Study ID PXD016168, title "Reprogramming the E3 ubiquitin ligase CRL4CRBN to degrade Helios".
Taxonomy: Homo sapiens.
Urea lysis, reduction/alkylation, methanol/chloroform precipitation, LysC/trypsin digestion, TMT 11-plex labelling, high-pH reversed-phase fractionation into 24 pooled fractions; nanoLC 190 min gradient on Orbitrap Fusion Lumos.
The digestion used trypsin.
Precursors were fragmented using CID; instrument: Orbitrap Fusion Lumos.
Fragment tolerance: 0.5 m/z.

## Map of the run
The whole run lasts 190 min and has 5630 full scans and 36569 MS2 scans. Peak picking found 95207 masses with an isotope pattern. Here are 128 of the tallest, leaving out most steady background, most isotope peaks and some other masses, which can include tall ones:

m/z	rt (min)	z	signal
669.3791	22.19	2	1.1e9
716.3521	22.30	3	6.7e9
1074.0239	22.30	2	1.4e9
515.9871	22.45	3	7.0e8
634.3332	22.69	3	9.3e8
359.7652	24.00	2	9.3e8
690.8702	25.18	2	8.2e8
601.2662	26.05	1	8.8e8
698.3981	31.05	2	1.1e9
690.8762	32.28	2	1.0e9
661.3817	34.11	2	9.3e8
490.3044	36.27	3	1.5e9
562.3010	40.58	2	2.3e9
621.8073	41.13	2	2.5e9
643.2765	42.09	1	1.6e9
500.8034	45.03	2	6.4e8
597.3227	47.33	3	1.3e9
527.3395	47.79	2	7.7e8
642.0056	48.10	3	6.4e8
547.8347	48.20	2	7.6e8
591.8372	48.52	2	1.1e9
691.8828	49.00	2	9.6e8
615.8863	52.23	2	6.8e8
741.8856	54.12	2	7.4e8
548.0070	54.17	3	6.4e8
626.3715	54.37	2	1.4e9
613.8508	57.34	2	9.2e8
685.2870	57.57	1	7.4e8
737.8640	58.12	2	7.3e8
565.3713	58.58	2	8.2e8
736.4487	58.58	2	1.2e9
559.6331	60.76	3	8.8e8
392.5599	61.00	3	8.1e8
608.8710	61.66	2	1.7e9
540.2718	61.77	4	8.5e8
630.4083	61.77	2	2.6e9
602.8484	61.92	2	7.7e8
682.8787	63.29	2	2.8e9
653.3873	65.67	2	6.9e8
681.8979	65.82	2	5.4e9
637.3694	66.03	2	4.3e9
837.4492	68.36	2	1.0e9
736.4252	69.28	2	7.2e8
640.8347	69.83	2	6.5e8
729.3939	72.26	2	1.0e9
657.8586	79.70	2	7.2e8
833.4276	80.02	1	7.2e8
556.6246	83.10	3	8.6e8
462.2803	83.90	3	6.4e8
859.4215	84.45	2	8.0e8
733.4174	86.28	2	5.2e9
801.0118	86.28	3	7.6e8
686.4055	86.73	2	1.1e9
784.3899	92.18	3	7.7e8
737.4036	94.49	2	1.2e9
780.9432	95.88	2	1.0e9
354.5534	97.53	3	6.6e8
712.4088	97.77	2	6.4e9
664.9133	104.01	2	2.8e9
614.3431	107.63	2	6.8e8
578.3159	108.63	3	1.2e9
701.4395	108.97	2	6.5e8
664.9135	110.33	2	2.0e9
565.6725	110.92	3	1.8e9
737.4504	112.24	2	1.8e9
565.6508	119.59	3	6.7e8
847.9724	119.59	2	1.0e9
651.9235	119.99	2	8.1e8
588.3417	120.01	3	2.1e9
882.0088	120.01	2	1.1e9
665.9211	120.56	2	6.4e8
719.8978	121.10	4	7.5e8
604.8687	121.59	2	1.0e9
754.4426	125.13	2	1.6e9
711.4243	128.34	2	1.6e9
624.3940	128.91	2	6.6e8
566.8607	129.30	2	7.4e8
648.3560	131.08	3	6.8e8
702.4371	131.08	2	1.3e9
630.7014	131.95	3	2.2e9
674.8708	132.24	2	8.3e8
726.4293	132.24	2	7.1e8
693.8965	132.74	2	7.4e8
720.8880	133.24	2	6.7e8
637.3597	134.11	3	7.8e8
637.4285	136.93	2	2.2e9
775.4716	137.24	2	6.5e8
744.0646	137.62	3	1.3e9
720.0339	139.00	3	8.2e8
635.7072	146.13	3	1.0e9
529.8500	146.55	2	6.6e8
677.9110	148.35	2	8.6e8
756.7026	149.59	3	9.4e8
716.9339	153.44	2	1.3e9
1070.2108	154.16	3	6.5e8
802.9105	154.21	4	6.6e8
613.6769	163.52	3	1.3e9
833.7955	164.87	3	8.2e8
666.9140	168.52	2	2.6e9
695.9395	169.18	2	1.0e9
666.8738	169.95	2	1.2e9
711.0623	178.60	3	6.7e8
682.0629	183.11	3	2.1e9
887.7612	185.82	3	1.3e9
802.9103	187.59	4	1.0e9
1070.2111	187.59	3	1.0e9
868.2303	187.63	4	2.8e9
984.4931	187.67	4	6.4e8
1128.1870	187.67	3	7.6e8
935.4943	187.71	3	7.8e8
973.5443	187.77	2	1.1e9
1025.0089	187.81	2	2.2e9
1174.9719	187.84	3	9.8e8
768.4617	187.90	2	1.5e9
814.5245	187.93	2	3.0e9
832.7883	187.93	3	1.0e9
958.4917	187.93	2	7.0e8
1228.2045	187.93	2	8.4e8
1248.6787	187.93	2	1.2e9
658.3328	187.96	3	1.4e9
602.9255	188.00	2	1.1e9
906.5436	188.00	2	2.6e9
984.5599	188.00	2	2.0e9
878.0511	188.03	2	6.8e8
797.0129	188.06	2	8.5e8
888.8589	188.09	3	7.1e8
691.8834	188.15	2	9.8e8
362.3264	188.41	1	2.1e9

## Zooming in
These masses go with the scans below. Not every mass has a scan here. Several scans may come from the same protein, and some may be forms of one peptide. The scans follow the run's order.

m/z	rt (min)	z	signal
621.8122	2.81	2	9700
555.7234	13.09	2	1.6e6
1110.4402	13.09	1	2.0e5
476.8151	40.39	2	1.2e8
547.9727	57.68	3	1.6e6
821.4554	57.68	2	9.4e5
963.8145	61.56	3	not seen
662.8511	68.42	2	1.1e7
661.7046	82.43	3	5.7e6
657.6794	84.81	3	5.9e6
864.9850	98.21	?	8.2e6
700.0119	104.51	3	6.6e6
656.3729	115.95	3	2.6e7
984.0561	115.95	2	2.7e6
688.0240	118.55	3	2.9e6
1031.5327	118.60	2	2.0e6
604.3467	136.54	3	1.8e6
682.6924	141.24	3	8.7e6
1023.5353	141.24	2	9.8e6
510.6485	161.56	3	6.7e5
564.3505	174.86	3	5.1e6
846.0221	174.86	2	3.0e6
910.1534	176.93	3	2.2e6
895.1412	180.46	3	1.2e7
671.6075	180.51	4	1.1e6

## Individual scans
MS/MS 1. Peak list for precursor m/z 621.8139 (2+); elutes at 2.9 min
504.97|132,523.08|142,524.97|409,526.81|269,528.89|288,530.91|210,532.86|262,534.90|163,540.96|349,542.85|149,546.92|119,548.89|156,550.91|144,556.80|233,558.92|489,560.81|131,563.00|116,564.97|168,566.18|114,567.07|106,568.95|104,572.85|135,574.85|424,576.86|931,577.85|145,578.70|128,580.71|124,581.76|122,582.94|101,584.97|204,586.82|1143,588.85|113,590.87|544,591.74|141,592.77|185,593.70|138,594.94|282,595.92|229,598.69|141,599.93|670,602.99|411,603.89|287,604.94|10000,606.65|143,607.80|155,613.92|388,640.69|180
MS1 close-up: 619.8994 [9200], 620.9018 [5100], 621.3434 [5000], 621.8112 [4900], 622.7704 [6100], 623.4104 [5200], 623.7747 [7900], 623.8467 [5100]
Match: none found

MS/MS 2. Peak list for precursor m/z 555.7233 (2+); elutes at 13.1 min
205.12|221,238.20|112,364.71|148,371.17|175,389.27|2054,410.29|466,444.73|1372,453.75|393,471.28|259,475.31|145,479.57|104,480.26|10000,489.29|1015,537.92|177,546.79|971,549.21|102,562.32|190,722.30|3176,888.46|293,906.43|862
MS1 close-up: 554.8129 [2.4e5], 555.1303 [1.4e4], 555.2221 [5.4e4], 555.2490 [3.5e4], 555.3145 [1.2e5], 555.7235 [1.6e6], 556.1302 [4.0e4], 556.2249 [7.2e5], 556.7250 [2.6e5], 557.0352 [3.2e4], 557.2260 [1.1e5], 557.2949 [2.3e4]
Match: [+229.1629]-C[+57.0215]GDC[+57.0215]PSAD
Probability correct: 85%
Not ruled out: another sequence or form (confidence 15%)
Peak labels: 722.30 is b4, 389.27 is y4, 546.79 is precursor-H2O++, 906.43 is b6, 888.46 is b6-H2O, 205.12 is y2, 562.32 is b3, 371.17 is y4-H2O

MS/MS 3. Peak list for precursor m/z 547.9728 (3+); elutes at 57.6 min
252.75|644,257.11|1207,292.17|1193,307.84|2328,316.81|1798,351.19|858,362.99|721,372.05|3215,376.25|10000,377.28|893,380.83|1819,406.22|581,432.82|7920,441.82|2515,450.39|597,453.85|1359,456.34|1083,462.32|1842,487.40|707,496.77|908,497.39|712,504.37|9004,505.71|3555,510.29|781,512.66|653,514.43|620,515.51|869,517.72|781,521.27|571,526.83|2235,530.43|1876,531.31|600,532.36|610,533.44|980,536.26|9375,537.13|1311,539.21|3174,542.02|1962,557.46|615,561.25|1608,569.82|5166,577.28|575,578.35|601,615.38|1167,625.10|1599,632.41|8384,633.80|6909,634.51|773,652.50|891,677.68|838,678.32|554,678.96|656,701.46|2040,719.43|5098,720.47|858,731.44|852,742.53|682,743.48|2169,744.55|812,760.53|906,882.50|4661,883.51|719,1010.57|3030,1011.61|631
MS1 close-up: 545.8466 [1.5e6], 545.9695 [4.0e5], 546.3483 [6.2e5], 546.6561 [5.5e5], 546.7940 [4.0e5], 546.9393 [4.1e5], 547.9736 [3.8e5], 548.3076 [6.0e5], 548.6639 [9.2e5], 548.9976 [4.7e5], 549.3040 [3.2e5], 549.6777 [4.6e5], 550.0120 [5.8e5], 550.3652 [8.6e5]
Match: [+229.1629]-SIMASYQQQK[+229.1629]
Probability correct: 99%
Peak labels: 376.25 is y1, 504.37 is y2, 632.41 is y3 or b4, 432.82 is b6-H2O++, 633.80 is b9++, 569.82 is b8++, 719.43 is b5, 882.50 is b6, 505.71 is y6++ or b7++, 1010.57 is y6 or b7, 441.82 is b6++, 743.48 is y4-NH3, 701.46 is b5-H2O, 462.32 is y5++, 380.83 is y4++, 316.81 is y3++ or b4++, 615.38 is y3-NH3 or b4-NH3, 533.44 is a3, 496.77 is b7-H2O++ or y6-H2O++, 760.53 is y4, 377.28 is y1 isotope, 351.19 is b5-H2O++, 720.47 is b5 isotope, 744.55 is y4-NH3 isotope, 883.51 is b6 isotope, 487.40 is y2-NH3, 742.53 is y4-H2O, 252.75 is y2++, 532.36 is y7-H2O++

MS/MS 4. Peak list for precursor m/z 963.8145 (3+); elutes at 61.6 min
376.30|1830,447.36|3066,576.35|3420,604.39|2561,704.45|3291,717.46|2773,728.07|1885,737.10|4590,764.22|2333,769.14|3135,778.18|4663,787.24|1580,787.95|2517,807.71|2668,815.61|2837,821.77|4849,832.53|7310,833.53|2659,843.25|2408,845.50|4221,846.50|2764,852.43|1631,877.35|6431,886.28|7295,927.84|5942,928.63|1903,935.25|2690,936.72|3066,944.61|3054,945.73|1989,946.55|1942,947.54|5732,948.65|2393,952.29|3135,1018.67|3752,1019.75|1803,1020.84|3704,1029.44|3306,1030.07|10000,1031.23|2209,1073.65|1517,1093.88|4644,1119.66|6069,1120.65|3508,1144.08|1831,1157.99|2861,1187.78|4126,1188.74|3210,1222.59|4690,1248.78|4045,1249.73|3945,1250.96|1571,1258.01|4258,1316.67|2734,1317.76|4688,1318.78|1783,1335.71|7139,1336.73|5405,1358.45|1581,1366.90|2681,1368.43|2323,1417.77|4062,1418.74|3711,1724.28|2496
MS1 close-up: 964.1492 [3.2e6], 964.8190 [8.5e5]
Match: [+229.1629]-C[+57.0215]TILQVQDETHSETADQQEAK[+229.1629]
Probability correct: 99%
Peak labels: 832.53 is y5, 886.28 is b13++, 1335.71 is y10, 1119.66 is y8, 947.54 is y6, 1336.73 is y10 isotope, 821.77 is b12++, 778.18 is b11++, 1093.88 is b17++, 737.10 is y11++, 1258.01 is b20++, 845.50 is b5, 1187.78 is b8, 1417.77 is b10, 1248.78 is y9 or b20-H2O++, 1018.67 is y7, 1418.74 is b10 isotope, 1120.65 is y8 isotope, 576.35 is y3 or a3, 1029.44 is b16++, 704.45 is y4, 1188.74 is b8 isotope, 769.14 is b11-H2O++, 447.36 is y2, 936.72 is b14++, 944.61 is b6, 1157.99 is b18++, 717.46 is b4, 846.50 is b5 isotope, 1316.67 is b9, 833.53 is y5 isotope, 604.39 is b3, 948.65 is y6 isotope, 945.73 is b6 isotope, 728.07 is y11-H2O++, 376.30 is y1, 1019.75 is y7 isotope, 787.24 is y12++

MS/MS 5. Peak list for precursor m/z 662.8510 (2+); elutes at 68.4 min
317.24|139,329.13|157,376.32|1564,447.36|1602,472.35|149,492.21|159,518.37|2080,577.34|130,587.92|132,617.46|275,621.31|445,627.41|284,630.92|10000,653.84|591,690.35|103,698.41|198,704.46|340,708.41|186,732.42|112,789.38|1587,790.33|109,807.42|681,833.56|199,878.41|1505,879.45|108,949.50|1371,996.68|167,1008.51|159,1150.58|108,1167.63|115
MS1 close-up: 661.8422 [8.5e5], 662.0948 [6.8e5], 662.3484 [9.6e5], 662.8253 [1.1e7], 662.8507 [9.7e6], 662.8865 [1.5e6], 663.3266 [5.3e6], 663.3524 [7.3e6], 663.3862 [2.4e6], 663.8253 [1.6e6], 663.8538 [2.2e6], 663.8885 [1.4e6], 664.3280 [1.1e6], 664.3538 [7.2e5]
Match: [+229.1629]-SEMDWAK[+229.1629]
Probability correct: 80%
Not ruled out: another sequence or form (confidence 20%)
Peak labels: 447.36 is y2, 376.32 is y1, 878.41 is b5, 949.50 is b6, 653.84 is precursor-H2O++, 317.24 is b1, 577.34 is b3

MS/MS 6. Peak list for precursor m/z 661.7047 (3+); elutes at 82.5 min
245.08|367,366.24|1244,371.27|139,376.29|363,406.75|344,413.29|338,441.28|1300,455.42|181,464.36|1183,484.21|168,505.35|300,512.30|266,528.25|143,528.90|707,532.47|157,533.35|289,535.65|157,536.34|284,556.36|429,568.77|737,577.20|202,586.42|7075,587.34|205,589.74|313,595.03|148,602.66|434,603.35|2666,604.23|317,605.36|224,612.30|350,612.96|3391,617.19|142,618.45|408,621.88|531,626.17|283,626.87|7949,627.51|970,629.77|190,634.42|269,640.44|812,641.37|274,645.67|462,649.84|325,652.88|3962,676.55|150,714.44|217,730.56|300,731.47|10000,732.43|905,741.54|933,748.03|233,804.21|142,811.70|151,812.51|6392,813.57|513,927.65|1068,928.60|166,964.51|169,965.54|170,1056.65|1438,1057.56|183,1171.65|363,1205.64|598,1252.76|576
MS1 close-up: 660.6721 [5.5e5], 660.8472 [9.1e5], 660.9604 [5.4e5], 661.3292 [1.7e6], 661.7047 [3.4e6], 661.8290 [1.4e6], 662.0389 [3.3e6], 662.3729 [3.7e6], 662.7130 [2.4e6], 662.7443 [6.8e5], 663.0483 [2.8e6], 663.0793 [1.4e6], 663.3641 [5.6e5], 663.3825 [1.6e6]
Match: [+229.1629]-GGLVGQAPM[+15.9949]PVPEEK[+229.1629]
Probability correct: 99%
Peak labels: 731.47 is y4, 626.87 is b11++, 586.42 is y8++, 812.51 is b7, 612.96 is y9-H2O++, 1056.65 is b9, 366.24 is y4++, 464.36 is y6++, 927.65 is y6, 741.54 is b6, 732.43 is y4 isotope, 1252.76 is b11, 621.88 is y9++, 556.36 is b4, 376.29 is y1, 1171.65 is y8, 505.35 is y2, 634.42 is y3, 1057.56 is b9 isotope, 928.60 is y6 isotope

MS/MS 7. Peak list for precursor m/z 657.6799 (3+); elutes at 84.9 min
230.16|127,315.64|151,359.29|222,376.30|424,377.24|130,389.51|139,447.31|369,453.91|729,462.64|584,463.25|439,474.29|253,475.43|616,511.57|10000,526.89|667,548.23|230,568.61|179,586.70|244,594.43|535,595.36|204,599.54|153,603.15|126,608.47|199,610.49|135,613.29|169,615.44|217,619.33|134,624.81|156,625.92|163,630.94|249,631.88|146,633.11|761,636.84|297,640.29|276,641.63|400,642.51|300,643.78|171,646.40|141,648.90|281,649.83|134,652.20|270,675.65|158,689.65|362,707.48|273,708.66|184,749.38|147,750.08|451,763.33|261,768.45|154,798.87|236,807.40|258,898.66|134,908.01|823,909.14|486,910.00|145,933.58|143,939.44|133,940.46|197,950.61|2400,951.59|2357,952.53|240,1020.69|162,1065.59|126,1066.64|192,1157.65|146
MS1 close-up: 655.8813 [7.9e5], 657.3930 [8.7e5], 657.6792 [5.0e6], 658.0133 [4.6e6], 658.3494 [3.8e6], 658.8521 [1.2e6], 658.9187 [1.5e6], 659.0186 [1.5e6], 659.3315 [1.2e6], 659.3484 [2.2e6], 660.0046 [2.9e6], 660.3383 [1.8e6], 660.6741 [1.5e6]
Match: [+229.1629]-EDRFEN[+0.9840]NELFAK[+229.1629]
Probability correct: 85%
Not ruled out: [+229.1629]-EDRFENN[+0.9840]ELFAK[+229.1629] (confidence 10%)
The doubt is over which residue is modified.
Peak labels for the leading candidate: 511.57 is b6++, 950.61 is y6, 453.91 is b5++, 594.43 is y3, 376.30 is y1, 447.31 is y2, 707.48 is y4, 807.40 is y11++, 474.29 is b2, 595.36 is y3 isotope, 377.24 is y1 isotope, 1065.59 is y7

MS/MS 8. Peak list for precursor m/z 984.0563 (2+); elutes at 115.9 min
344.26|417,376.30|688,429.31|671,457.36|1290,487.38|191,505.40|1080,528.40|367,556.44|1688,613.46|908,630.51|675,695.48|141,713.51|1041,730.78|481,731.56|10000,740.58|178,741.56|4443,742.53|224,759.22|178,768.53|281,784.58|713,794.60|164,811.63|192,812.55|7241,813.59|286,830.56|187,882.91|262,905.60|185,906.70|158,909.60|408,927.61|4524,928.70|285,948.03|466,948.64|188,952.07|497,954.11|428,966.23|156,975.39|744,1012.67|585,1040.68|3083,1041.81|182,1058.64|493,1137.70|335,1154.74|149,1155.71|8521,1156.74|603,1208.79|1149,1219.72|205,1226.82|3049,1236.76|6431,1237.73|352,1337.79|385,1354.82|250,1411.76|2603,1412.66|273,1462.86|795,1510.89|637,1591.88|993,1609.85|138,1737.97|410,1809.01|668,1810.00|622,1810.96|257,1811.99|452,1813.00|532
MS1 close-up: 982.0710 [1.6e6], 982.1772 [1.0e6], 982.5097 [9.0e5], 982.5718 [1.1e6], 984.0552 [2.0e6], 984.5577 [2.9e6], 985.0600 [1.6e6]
Relative to scan 6, the neutral mass is about 15.99 Da lighter. The peaks in common include that scan's b4, b6, b7, y1, y2, y4 and y6. Shifted by that mass: scan 6's b9 to 1040.68, b11 to 1236.76, y8 to 1155.71.
Match: [+229.1629]-GGLVGQAPMPVPEEK[+229.1629]
Probability correct: 99%
Peak labels: 731.56 is y4, 1155.71 is y8, 812.55 is b7, 1236.76 is b11, 927.61 is y6, 741.56 is b6, 1040.68 is b9, 1226.82 is y9, 1411.76 is y11, 556.44 is b4, 457.36 is b3, 1208.79 is a11 or y9-H2O, 505.40 is y2, 713.51 is a6 or y4-H2O, 1591.88 is b14, 613.46 is b5, 1462.86 is b13, 784.58 is a7, 376.30 is y1, 429.31 is a3, 1510.89 is y12, 1156.74 is y8 isotope, 1012.67 is a9, 1058.64 is y7, 344.26 is b2, 1337.79 is y10-NH3, 528.40 is a4, 1237.73 is b11 isotope, 928.70 is y6 isotope, 1412.66 is y11 isotope, 1354.82 is y10, 742.53 is b6 isotope, 1219.72 is b11-NH3, 487.38 is y2-H2O, 830.56 is y5, 1041.81 is b9 isotope, 794.60 is b7-H2O

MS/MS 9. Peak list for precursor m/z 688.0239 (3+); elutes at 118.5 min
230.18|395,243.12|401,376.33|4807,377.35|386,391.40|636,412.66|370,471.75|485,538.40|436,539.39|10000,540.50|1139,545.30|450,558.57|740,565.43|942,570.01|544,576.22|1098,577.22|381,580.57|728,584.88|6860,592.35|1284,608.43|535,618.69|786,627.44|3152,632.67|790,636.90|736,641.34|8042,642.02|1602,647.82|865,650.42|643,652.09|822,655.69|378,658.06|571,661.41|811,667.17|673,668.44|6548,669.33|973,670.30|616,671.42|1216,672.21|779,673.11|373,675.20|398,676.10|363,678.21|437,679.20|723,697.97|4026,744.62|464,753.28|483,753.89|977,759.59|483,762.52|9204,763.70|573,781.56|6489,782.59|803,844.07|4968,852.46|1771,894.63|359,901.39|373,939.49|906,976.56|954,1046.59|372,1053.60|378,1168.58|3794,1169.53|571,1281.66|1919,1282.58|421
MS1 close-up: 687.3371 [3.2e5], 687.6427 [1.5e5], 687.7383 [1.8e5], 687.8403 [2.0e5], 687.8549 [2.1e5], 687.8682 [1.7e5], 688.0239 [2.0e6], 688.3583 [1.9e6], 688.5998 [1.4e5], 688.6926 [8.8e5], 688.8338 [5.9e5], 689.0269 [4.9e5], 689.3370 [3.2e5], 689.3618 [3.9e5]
Match: [+229.1629]-TM[+15.9949]NPYSNDILEYK[+229.1629]
Probability correct: 99%
Peak labels: 539.39 is y2, 762.52 is b11++, 641.34 is b9++, 584.88 is b8++, 668.44 is y3, 781.56 is y4, 844.07 is b12++, 376.33 is y1, 697.97 is b10++, 1168.58 is b8, 1281.66 is b9, 852.46 is b5, 592.35 is b3, 671.42 is b4-H2O, 540.50 is y2 isotope, 576.22 is b8-H2O++ or b8-NH3++, 669.33 is y3 isotope, 939.49 is b6, 661.41 is a4, 782.59 is y4 isotope, 650.42 is y3-H2O, 391.40 is y4++, 1169.53 is b8 isotope, 1282.58 is b9 isotope, 377.35 is y1 isotope, 1053.60 is b7, 894.63 is y5

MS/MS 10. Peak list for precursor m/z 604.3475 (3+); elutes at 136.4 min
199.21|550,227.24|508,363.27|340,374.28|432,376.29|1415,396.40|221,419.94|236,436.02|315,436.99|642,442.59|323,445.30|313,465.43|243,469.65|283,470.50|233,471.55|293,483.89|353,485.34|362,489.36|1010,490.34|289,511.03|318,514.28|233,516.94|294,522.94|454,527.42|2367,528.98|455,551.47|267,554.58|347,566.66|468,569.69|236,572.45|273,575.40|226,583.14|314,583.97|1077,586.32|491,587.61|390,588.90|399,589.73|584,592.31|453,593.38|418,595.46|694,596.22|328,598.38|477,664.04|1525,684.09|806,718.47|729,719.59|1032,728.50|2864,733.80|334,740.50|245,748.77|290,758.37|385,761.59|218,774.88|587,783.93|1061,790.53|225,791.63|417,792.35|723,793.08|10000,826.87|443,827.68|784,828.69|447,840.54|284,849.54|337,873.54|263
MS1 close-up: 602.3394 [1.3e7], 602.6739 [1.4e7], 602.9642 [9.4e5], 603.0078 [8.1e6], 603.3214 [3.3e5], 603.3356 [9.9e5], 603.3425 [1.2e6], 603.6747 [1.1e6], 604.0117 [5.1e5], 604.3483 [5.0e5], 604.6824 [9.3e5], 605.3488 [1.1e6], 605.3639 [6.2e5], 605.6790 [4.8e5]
Match: LIEEC[+57.0215]ISQIVLHK[+229.1629]
Probability correct: 99%
Peak labels: 793.08 is y11++, 728.50 is y10++, 527.42 is y7++, 664.04 is y9++, 376.29 is y1, 583.97 is y8++, 783.93 is y11-H2O++, 719.59 is y10-H2O++, 199.21 is a2, 227.24 is b2, 758.37 is b6, 485.34 is b4

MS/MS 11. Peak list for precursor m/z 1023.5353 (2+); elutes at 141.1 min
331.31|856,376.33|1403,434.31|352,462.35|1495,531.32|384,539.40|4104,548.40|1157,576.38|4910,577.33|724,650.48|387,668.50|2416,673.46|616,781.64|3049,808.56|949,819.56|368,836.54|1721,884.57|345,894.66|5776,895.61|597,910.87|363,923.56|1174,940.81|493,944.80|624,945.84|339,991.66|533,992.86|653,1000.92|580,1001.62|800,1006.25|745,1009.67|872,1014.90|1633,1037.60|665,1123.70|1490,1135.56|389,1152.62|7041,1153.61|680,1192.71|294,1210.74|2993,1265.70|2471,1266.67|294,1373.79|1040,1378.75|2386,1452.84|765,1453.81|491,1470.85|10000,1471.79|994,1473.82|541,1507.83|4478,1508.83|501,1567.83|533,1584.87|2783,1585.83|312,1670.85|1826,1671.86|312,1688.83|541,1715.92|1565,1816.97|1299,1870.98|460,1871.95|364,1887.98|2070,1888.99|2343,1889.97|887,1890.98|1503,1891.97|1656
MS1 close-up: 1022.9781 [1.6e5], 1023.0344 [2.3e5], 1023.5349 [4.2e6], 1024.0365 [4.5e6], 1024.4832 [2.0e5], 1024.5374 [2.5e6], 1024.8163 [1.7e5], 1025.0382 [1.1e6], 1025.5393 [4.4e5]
Against scan 9, the neutral mass is about 15.99 Da lighter. The peaks in common include that scan's y1, y2, y3, y4 and y5. Shifted by that mass: that scan's b3 to 576.38, b5 to 836.54, b6 to 923.56, b7 to 1037.60, b8 to 1152.62.
Match: [+229.1629]-TMNPYSNDILEYK[+229.1629]
Probability correct: 99%
Peak labels: 1470.85 is y10, 1152.62 is b8, 894.66 is y5, 576.38 is b3, 1507.83 is b11, 539.40 is y2, 781.64 is y4, 1210.74 is y8, 1584.87 is y11, 1265.70 is b9, 668.50 is y3, 1378.75 is b10, 1670.85 is b12, 836.54 is b5, 1014.90 is precursor-H2O++, 1715.92 is y12, 462.35 is b2, 1123.70 is y7, 376.33 is y1, 923.56 is b6, 548.40 is a3, 1373.79 is y9, 1471.79 is y10 isotope, 808.56 is a5, 1009.67 is y6, 331.31 is b1, 1452.84 is y10-H2O, 577.33 is b3 isotope, 1153.61 is b8 isotope, 1037.60 is b7, 673.46 is b4, 991.66 is y6-H2O, 1567.83 is y11-NH3, 1508.83 is b11 isotope, 1135.56 is b8-NH3, 650.48 is y3-H2O, 819.56 is b5-NH3, 434.31 is a2, 1671.86 is b12 isotope, 1585.83 is y11 isotope, 1192.71 is y8-H2O, 1266.67 is b9 isotope

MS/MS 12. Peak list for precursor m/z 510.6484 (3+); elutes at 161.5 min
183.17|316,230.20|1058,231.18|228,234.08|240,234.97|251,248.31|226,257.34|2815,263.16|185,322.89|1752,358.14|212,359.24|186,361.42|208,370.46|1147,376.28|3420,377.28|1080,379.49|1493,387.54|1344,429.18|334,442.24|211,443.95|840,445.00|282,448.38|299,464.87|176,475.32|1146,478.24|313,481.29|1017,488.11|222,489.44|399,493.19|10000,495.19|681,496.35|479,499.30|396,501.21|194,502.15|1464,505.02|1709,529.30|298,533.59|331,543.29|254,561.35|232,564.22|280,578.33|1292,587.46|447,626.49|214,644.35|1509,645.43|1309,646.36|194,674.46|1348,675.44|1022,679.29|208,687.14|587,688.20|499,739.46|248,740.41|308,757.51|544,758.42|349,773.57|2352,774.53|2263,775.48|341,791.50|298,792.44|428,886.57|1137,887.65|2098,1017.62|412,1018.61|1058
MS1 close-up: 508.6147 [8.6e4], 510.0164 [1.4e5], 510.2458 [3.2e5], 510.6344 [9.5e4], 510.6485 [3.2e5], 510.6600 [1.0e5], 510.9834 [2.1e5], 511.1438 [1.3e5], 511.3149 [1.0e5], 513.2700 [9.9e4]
Match: no peptide assigned

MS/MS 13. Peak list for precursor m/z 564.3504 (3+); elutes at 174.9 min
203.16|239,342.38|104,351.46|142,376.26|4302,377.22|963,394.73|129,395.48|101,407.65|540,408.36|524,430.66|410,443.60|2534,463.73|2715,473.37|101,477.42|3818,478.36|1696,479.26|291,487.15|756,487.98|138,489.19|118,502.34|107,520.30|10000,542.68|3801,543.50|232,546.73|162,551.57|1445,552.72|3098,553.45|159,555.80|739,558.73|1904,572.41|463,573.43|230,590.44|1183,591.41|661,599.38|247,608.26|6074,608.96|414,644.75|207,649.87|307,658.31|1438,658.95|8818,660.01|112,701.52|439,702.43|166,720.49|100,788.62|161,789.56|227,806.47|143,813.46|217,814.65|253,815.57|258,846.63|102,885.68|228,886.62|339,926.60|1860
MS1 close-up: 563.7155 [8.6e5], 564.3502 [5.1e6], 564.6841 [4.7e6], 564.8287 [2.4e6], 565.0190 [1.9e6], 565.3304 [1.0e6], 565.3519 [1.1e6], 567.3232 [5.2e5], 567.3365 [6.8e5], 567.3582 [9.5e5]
Match: [+229.1629]-AVTSLLASELTK[+229.1629]
Probability correct: 99%
Peak labels: 608.26 is b10++, 376.26 is y1, 477.42 is y2, 542.68 is b9-H2O++, 552.72 is y8++, 443.60 is b7++, 558.73 is precursor-H2O+++, 551.57 is b9++, 658.31 is b11++, 590.44 is y3, 377.22 is y1 isotope, 572.41 is y3-H2O, 814.65 is b6, 885.68 is b7, 789.56 is y5-NH3

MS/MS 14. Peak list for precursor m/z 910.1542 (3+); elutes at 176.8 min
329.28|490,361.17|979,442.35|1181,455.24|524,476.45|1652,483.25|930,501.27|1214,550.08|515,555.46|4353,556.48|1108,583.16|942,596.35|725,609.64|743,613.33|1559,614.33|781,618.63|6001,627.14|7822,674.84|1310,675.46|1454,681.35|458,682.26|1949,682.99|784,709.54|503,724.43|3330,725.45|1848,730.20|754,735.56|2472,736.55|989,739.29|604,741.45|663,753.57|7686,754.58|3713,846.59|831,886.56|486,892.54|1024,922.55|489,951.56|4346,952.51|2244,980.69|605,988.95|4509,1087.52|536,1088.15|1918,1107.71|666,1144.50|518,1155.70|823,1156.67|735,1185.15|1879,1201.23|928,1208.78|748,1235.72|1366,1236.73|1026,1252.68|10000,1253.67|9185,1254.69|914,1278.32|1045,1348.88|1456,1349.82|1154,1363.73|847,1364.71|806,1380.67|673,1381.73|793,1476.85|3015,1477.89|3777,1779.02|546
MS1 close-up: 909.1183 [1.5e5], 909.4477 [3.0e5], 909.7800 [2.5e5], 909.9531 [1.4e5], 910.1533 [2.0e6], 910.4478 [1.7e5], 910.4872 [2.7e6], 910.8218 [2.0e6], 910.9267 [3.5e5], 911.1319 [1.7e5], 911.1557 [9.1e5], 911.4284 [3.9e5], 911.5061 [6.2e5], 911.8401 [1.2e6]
Match: [+229.1629]-VLLPTPPC[+57.0215]GALQPGFPLQHDGER
Probability correct: 99%
Peak labels: 1252.68 is y11, 1253.67 is y11 isotope, 627.14 is y11++ or y17+++, 753.57 is b5, 618.63 is b10++ or y11-NH3++, 988.95 is y18++, 555.46 is b3, 951.56 is y8, 754.58 is b5 isotope, 1476.85 is b12, 735.56 is b5-H2O, 952.51 is y8 isotope, 476.45 is y8++ or y4, 613.33 is y5, 1348.88 is b11, 1235.72 is b10, 674.84 is b11++, 442.35 is b2, 1349.82 is b11 isotope, 556.48 is b3 isotope, 1236.73 is b10 isotope, 736.55 is b5-H2O isotope, 361.17 is y3, 583.16 is b9++, 1363.73 is y12-NH3, 1155.70 is y10, 1364.71 is y12-NH3 isotope, 614.33 is y5 isotope, 730.20 is b12-H2O++, 1156.67 is y10 isotope, 596.35 is y5-NH3, 1380.67 is y12, 1107.71 is b8, 741.45 is y6, 1087.52 is y20++, 550.08 is y9++, 329.28 is b1

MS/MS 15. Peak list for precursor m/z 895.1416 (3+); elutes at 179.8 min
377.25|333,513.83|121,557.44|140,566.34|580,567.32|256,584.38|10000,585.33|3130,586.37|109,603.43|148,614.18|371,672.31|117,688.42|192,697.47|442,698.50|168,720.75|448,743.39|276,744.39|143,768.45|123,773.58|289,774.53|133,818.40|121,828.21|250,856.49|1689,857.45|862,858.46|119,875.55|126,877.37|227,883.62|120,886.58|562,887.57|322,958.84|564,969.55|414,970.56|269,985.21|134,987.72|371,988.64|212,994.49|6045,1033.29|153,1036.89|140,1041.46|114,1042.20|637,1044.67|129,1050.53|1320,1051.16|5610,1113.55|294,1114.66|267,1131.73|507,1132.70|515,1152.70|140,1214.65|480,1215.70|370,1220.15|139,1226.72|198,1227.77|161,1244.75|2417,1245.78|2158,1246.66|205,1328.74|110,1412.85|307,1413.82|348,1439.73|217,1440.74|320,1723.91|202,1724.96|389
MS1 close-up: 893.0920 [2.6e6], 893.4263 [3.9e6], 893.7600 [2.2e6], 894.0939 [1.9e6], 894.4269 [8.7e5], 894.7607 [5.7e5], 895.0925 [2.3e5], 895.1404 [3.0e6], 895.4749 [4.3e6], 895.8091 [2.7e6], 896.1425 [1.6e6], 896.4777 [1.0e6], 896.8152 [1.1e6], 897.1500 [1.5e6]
Match: [+229.1629]-FPEGLITGSLPASC[+57.0215]QQALPPGSAR
Probability correct: 99%
Peak labels: 584.38 is y6, 994.49 is b17++, 585.33 is y6 isotope, 1244.75 is b10, 1245.78 is b10 isotope, 1050.53 is b18++, 958.84 is b16++, 886.58 is b6, 1131.73 is b9, 697.47 is y7, 969.55 is b7-H2O, 987.72 is b7, 377.25 is b1, 887.57 is b6 isotope, 1412.85 is b12, 773.58 is b5, 970.56 is b7-H2O isotope, 1439.73 is y14, 988.64 is b7 isotope, 698.50 is y7 isotope, 603.43 is b3, 774.53 is b5 isotope, 1044.67 is b8, 768.45 is y8

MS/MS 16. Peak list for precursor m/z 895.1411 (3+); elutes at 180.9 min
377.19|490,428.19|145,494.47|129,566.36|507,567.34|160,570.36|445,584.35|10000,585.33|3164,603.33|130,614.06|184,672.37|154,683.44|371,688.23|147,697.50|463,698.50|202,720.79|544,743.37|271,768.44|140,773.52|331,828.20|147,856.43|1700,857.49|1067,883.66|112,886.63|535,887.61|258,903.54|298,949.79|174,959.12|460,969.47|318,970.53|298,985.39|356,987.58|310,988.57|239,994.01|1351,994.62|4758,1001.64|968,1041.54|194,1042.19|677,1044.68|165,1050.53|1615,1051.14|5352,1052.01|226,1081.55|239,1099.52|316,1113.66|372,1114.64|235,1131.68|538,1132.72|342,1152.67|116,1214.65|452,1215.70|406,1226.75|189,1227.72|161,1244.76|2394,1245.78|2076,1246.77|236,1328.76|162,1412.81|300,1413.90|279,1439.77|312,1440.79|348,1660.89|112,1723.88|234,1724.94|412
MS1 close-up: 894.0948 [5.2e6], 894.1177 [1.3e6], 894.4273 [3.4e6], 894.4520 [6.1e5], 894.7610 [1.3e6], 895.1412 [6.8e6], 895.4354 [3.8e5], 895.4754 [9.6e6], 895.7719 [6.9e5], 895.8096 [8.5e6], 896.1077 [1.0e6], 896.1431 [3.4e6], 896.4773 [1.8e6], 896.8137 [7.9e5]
Same precursor as scan 15. The peaks in common include that scan's b10, b12, b17++, b18++, y6, y7, y8 and y14.
Match: [+229.1629]-FPEGLITGSLPASC[+57.0215]QQALPPGSAR
Probability correct: 99%
Peak labels: 584.35 is y6, 585.33 is y6 isotope, 1244.76 is b10, 1245.78 is b10 isotope, 1050.53 is b18++, 994.01 is b17++, 1131.68 is b9, 886.63 is b6, 377.19 is b1, 697.50 is y7, 1113.66 is b9-H2O, 1440.79 is y14 isotope, 1132.72 is b9 isotope, 773.52 is b5, 1439.77 is y14, 987.58 is b7, 1412.81 is b12, 1413.90 is b12 isotope, 887.61 is b6 isotope, 988.57 is b7 isotope, 1114.64 is b9-H2O isotope, 698.50 is y7 isotope, 1044.68 is b8, 768.44 is y8, 603.33 is b3

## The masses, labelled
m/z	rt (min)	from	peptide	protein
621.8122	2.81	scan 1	unassigned	-
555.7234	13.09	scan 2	[+229.1629]-C[+57.0215]GDC[+57.0215]PSAD	ELP1
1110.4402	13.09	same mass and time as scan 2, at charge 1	[+229.1629]-C[+57.0215]GDC[+57.0215]PSAD	ELP1
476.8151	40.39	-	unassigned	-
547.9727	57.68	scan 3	[+229.1629]-SIMASYQQQK[+229.1629]	ELP1
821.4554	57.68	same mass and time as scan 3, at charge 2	[+229.1629]-SIMASYQQQK[+229.1629]	ELP1
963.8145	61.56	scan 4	[+229.1629]-C[+57.0215]TILQVQDETHSETADQQEAK[+229.1629]	DIDO1
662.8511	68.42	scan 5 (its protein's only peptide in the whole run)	[+229.1629]-SEMDWAK[+229.1629] (uncertain)	LURAP1, if the peptide is right (rests on one peptide)
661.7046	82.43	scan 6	[+229.1629]-GGLVGQAPM[+15.9949]PVPEEK[+229.1629]	DIDO1
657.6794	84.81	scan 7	[+229.1629]-EDRFEN[+0.9840]NELFAK[+229.1629] (site uncertain)	DIAPH1
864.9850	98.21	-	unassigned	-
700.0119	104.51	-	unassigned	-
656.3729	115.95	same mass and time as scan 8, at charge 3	[+229.1629]-GGLVGQAPMPVPEEK[+229.1629]	DIDO1
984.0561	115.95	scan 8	[+229.1629]-GGLVGQAPMPVPEEK[+229.1629]	DIDO1
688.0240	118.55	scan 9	[+229.1629]-TM[+15.9949]NPYSNDILEYK[+229.1629]	CEP41
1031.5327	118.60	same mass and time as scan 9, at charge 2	[+229.1629]-TM[+15.9949]NPYSNDILEYK[+229.1629]	CEP41
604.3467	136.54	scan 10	LIEEC[+57.0215]ISQIVLHK[+229.1629]	DIAPH1
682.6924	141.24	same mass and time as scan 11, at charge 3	[+229.1629]-TMNPYSNDILEYK[+229.1629]	CEP41
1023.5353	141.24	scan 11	[+229.1629]-TMNPYSNDILEYK[+229.1629]	CEP41
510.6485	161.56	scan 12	unassigned	-
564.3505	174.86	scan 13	[+229.1629]-AVTSLLASELTK[+229.1629]	DIAPH1
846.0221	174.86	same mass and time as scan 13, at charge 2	[+229.1629]-AVTSLLASELTK[+229.1629]	DIAPH1
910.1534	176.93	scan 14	[+229.1629]-VLLPTPPC[+57.0215]GALQPGFPLQHDGER	DIDO1
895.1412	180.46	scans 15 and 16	[+229.1629]-FPEGLITGSLPASC[+57.0215]QQALPPGSAR	CEP41
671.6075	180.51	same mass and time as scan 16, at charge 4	[+229.1629]-FPEGLITGSLPASC[+57.0215]QQALPPGSAR	CEP41

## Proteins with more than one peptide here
- Scans 2 and 3: 2 peptides of Elongator complex protein 1 (ELP1, O95163). These scans cover residues 453-460 and 1295-1304 of its 1332 residues.
- Scans 4, 6, 8 and 14: 3 peptides of Death-inducer obliterator 1 (DIDO1, Q9BTC0). These scans cover residues 319-339, 1598-1612 and 1658-1680 of its 2240 residues.
- Scans 7, 10 and 13: 3 peptides of Protein diaphanous homolog 1 (DIAPH1, O60610). These scans cover residues 433-445, 803-814 and 1228-1239 of its 1272 residues.
- Scans 9, 11, 15 and 16: 2 peptides of Centrosomal protein of 41 kDa (CEP41, Q9BYV8). These scans cover residues 203-215 and 261-284 of its 373 residues.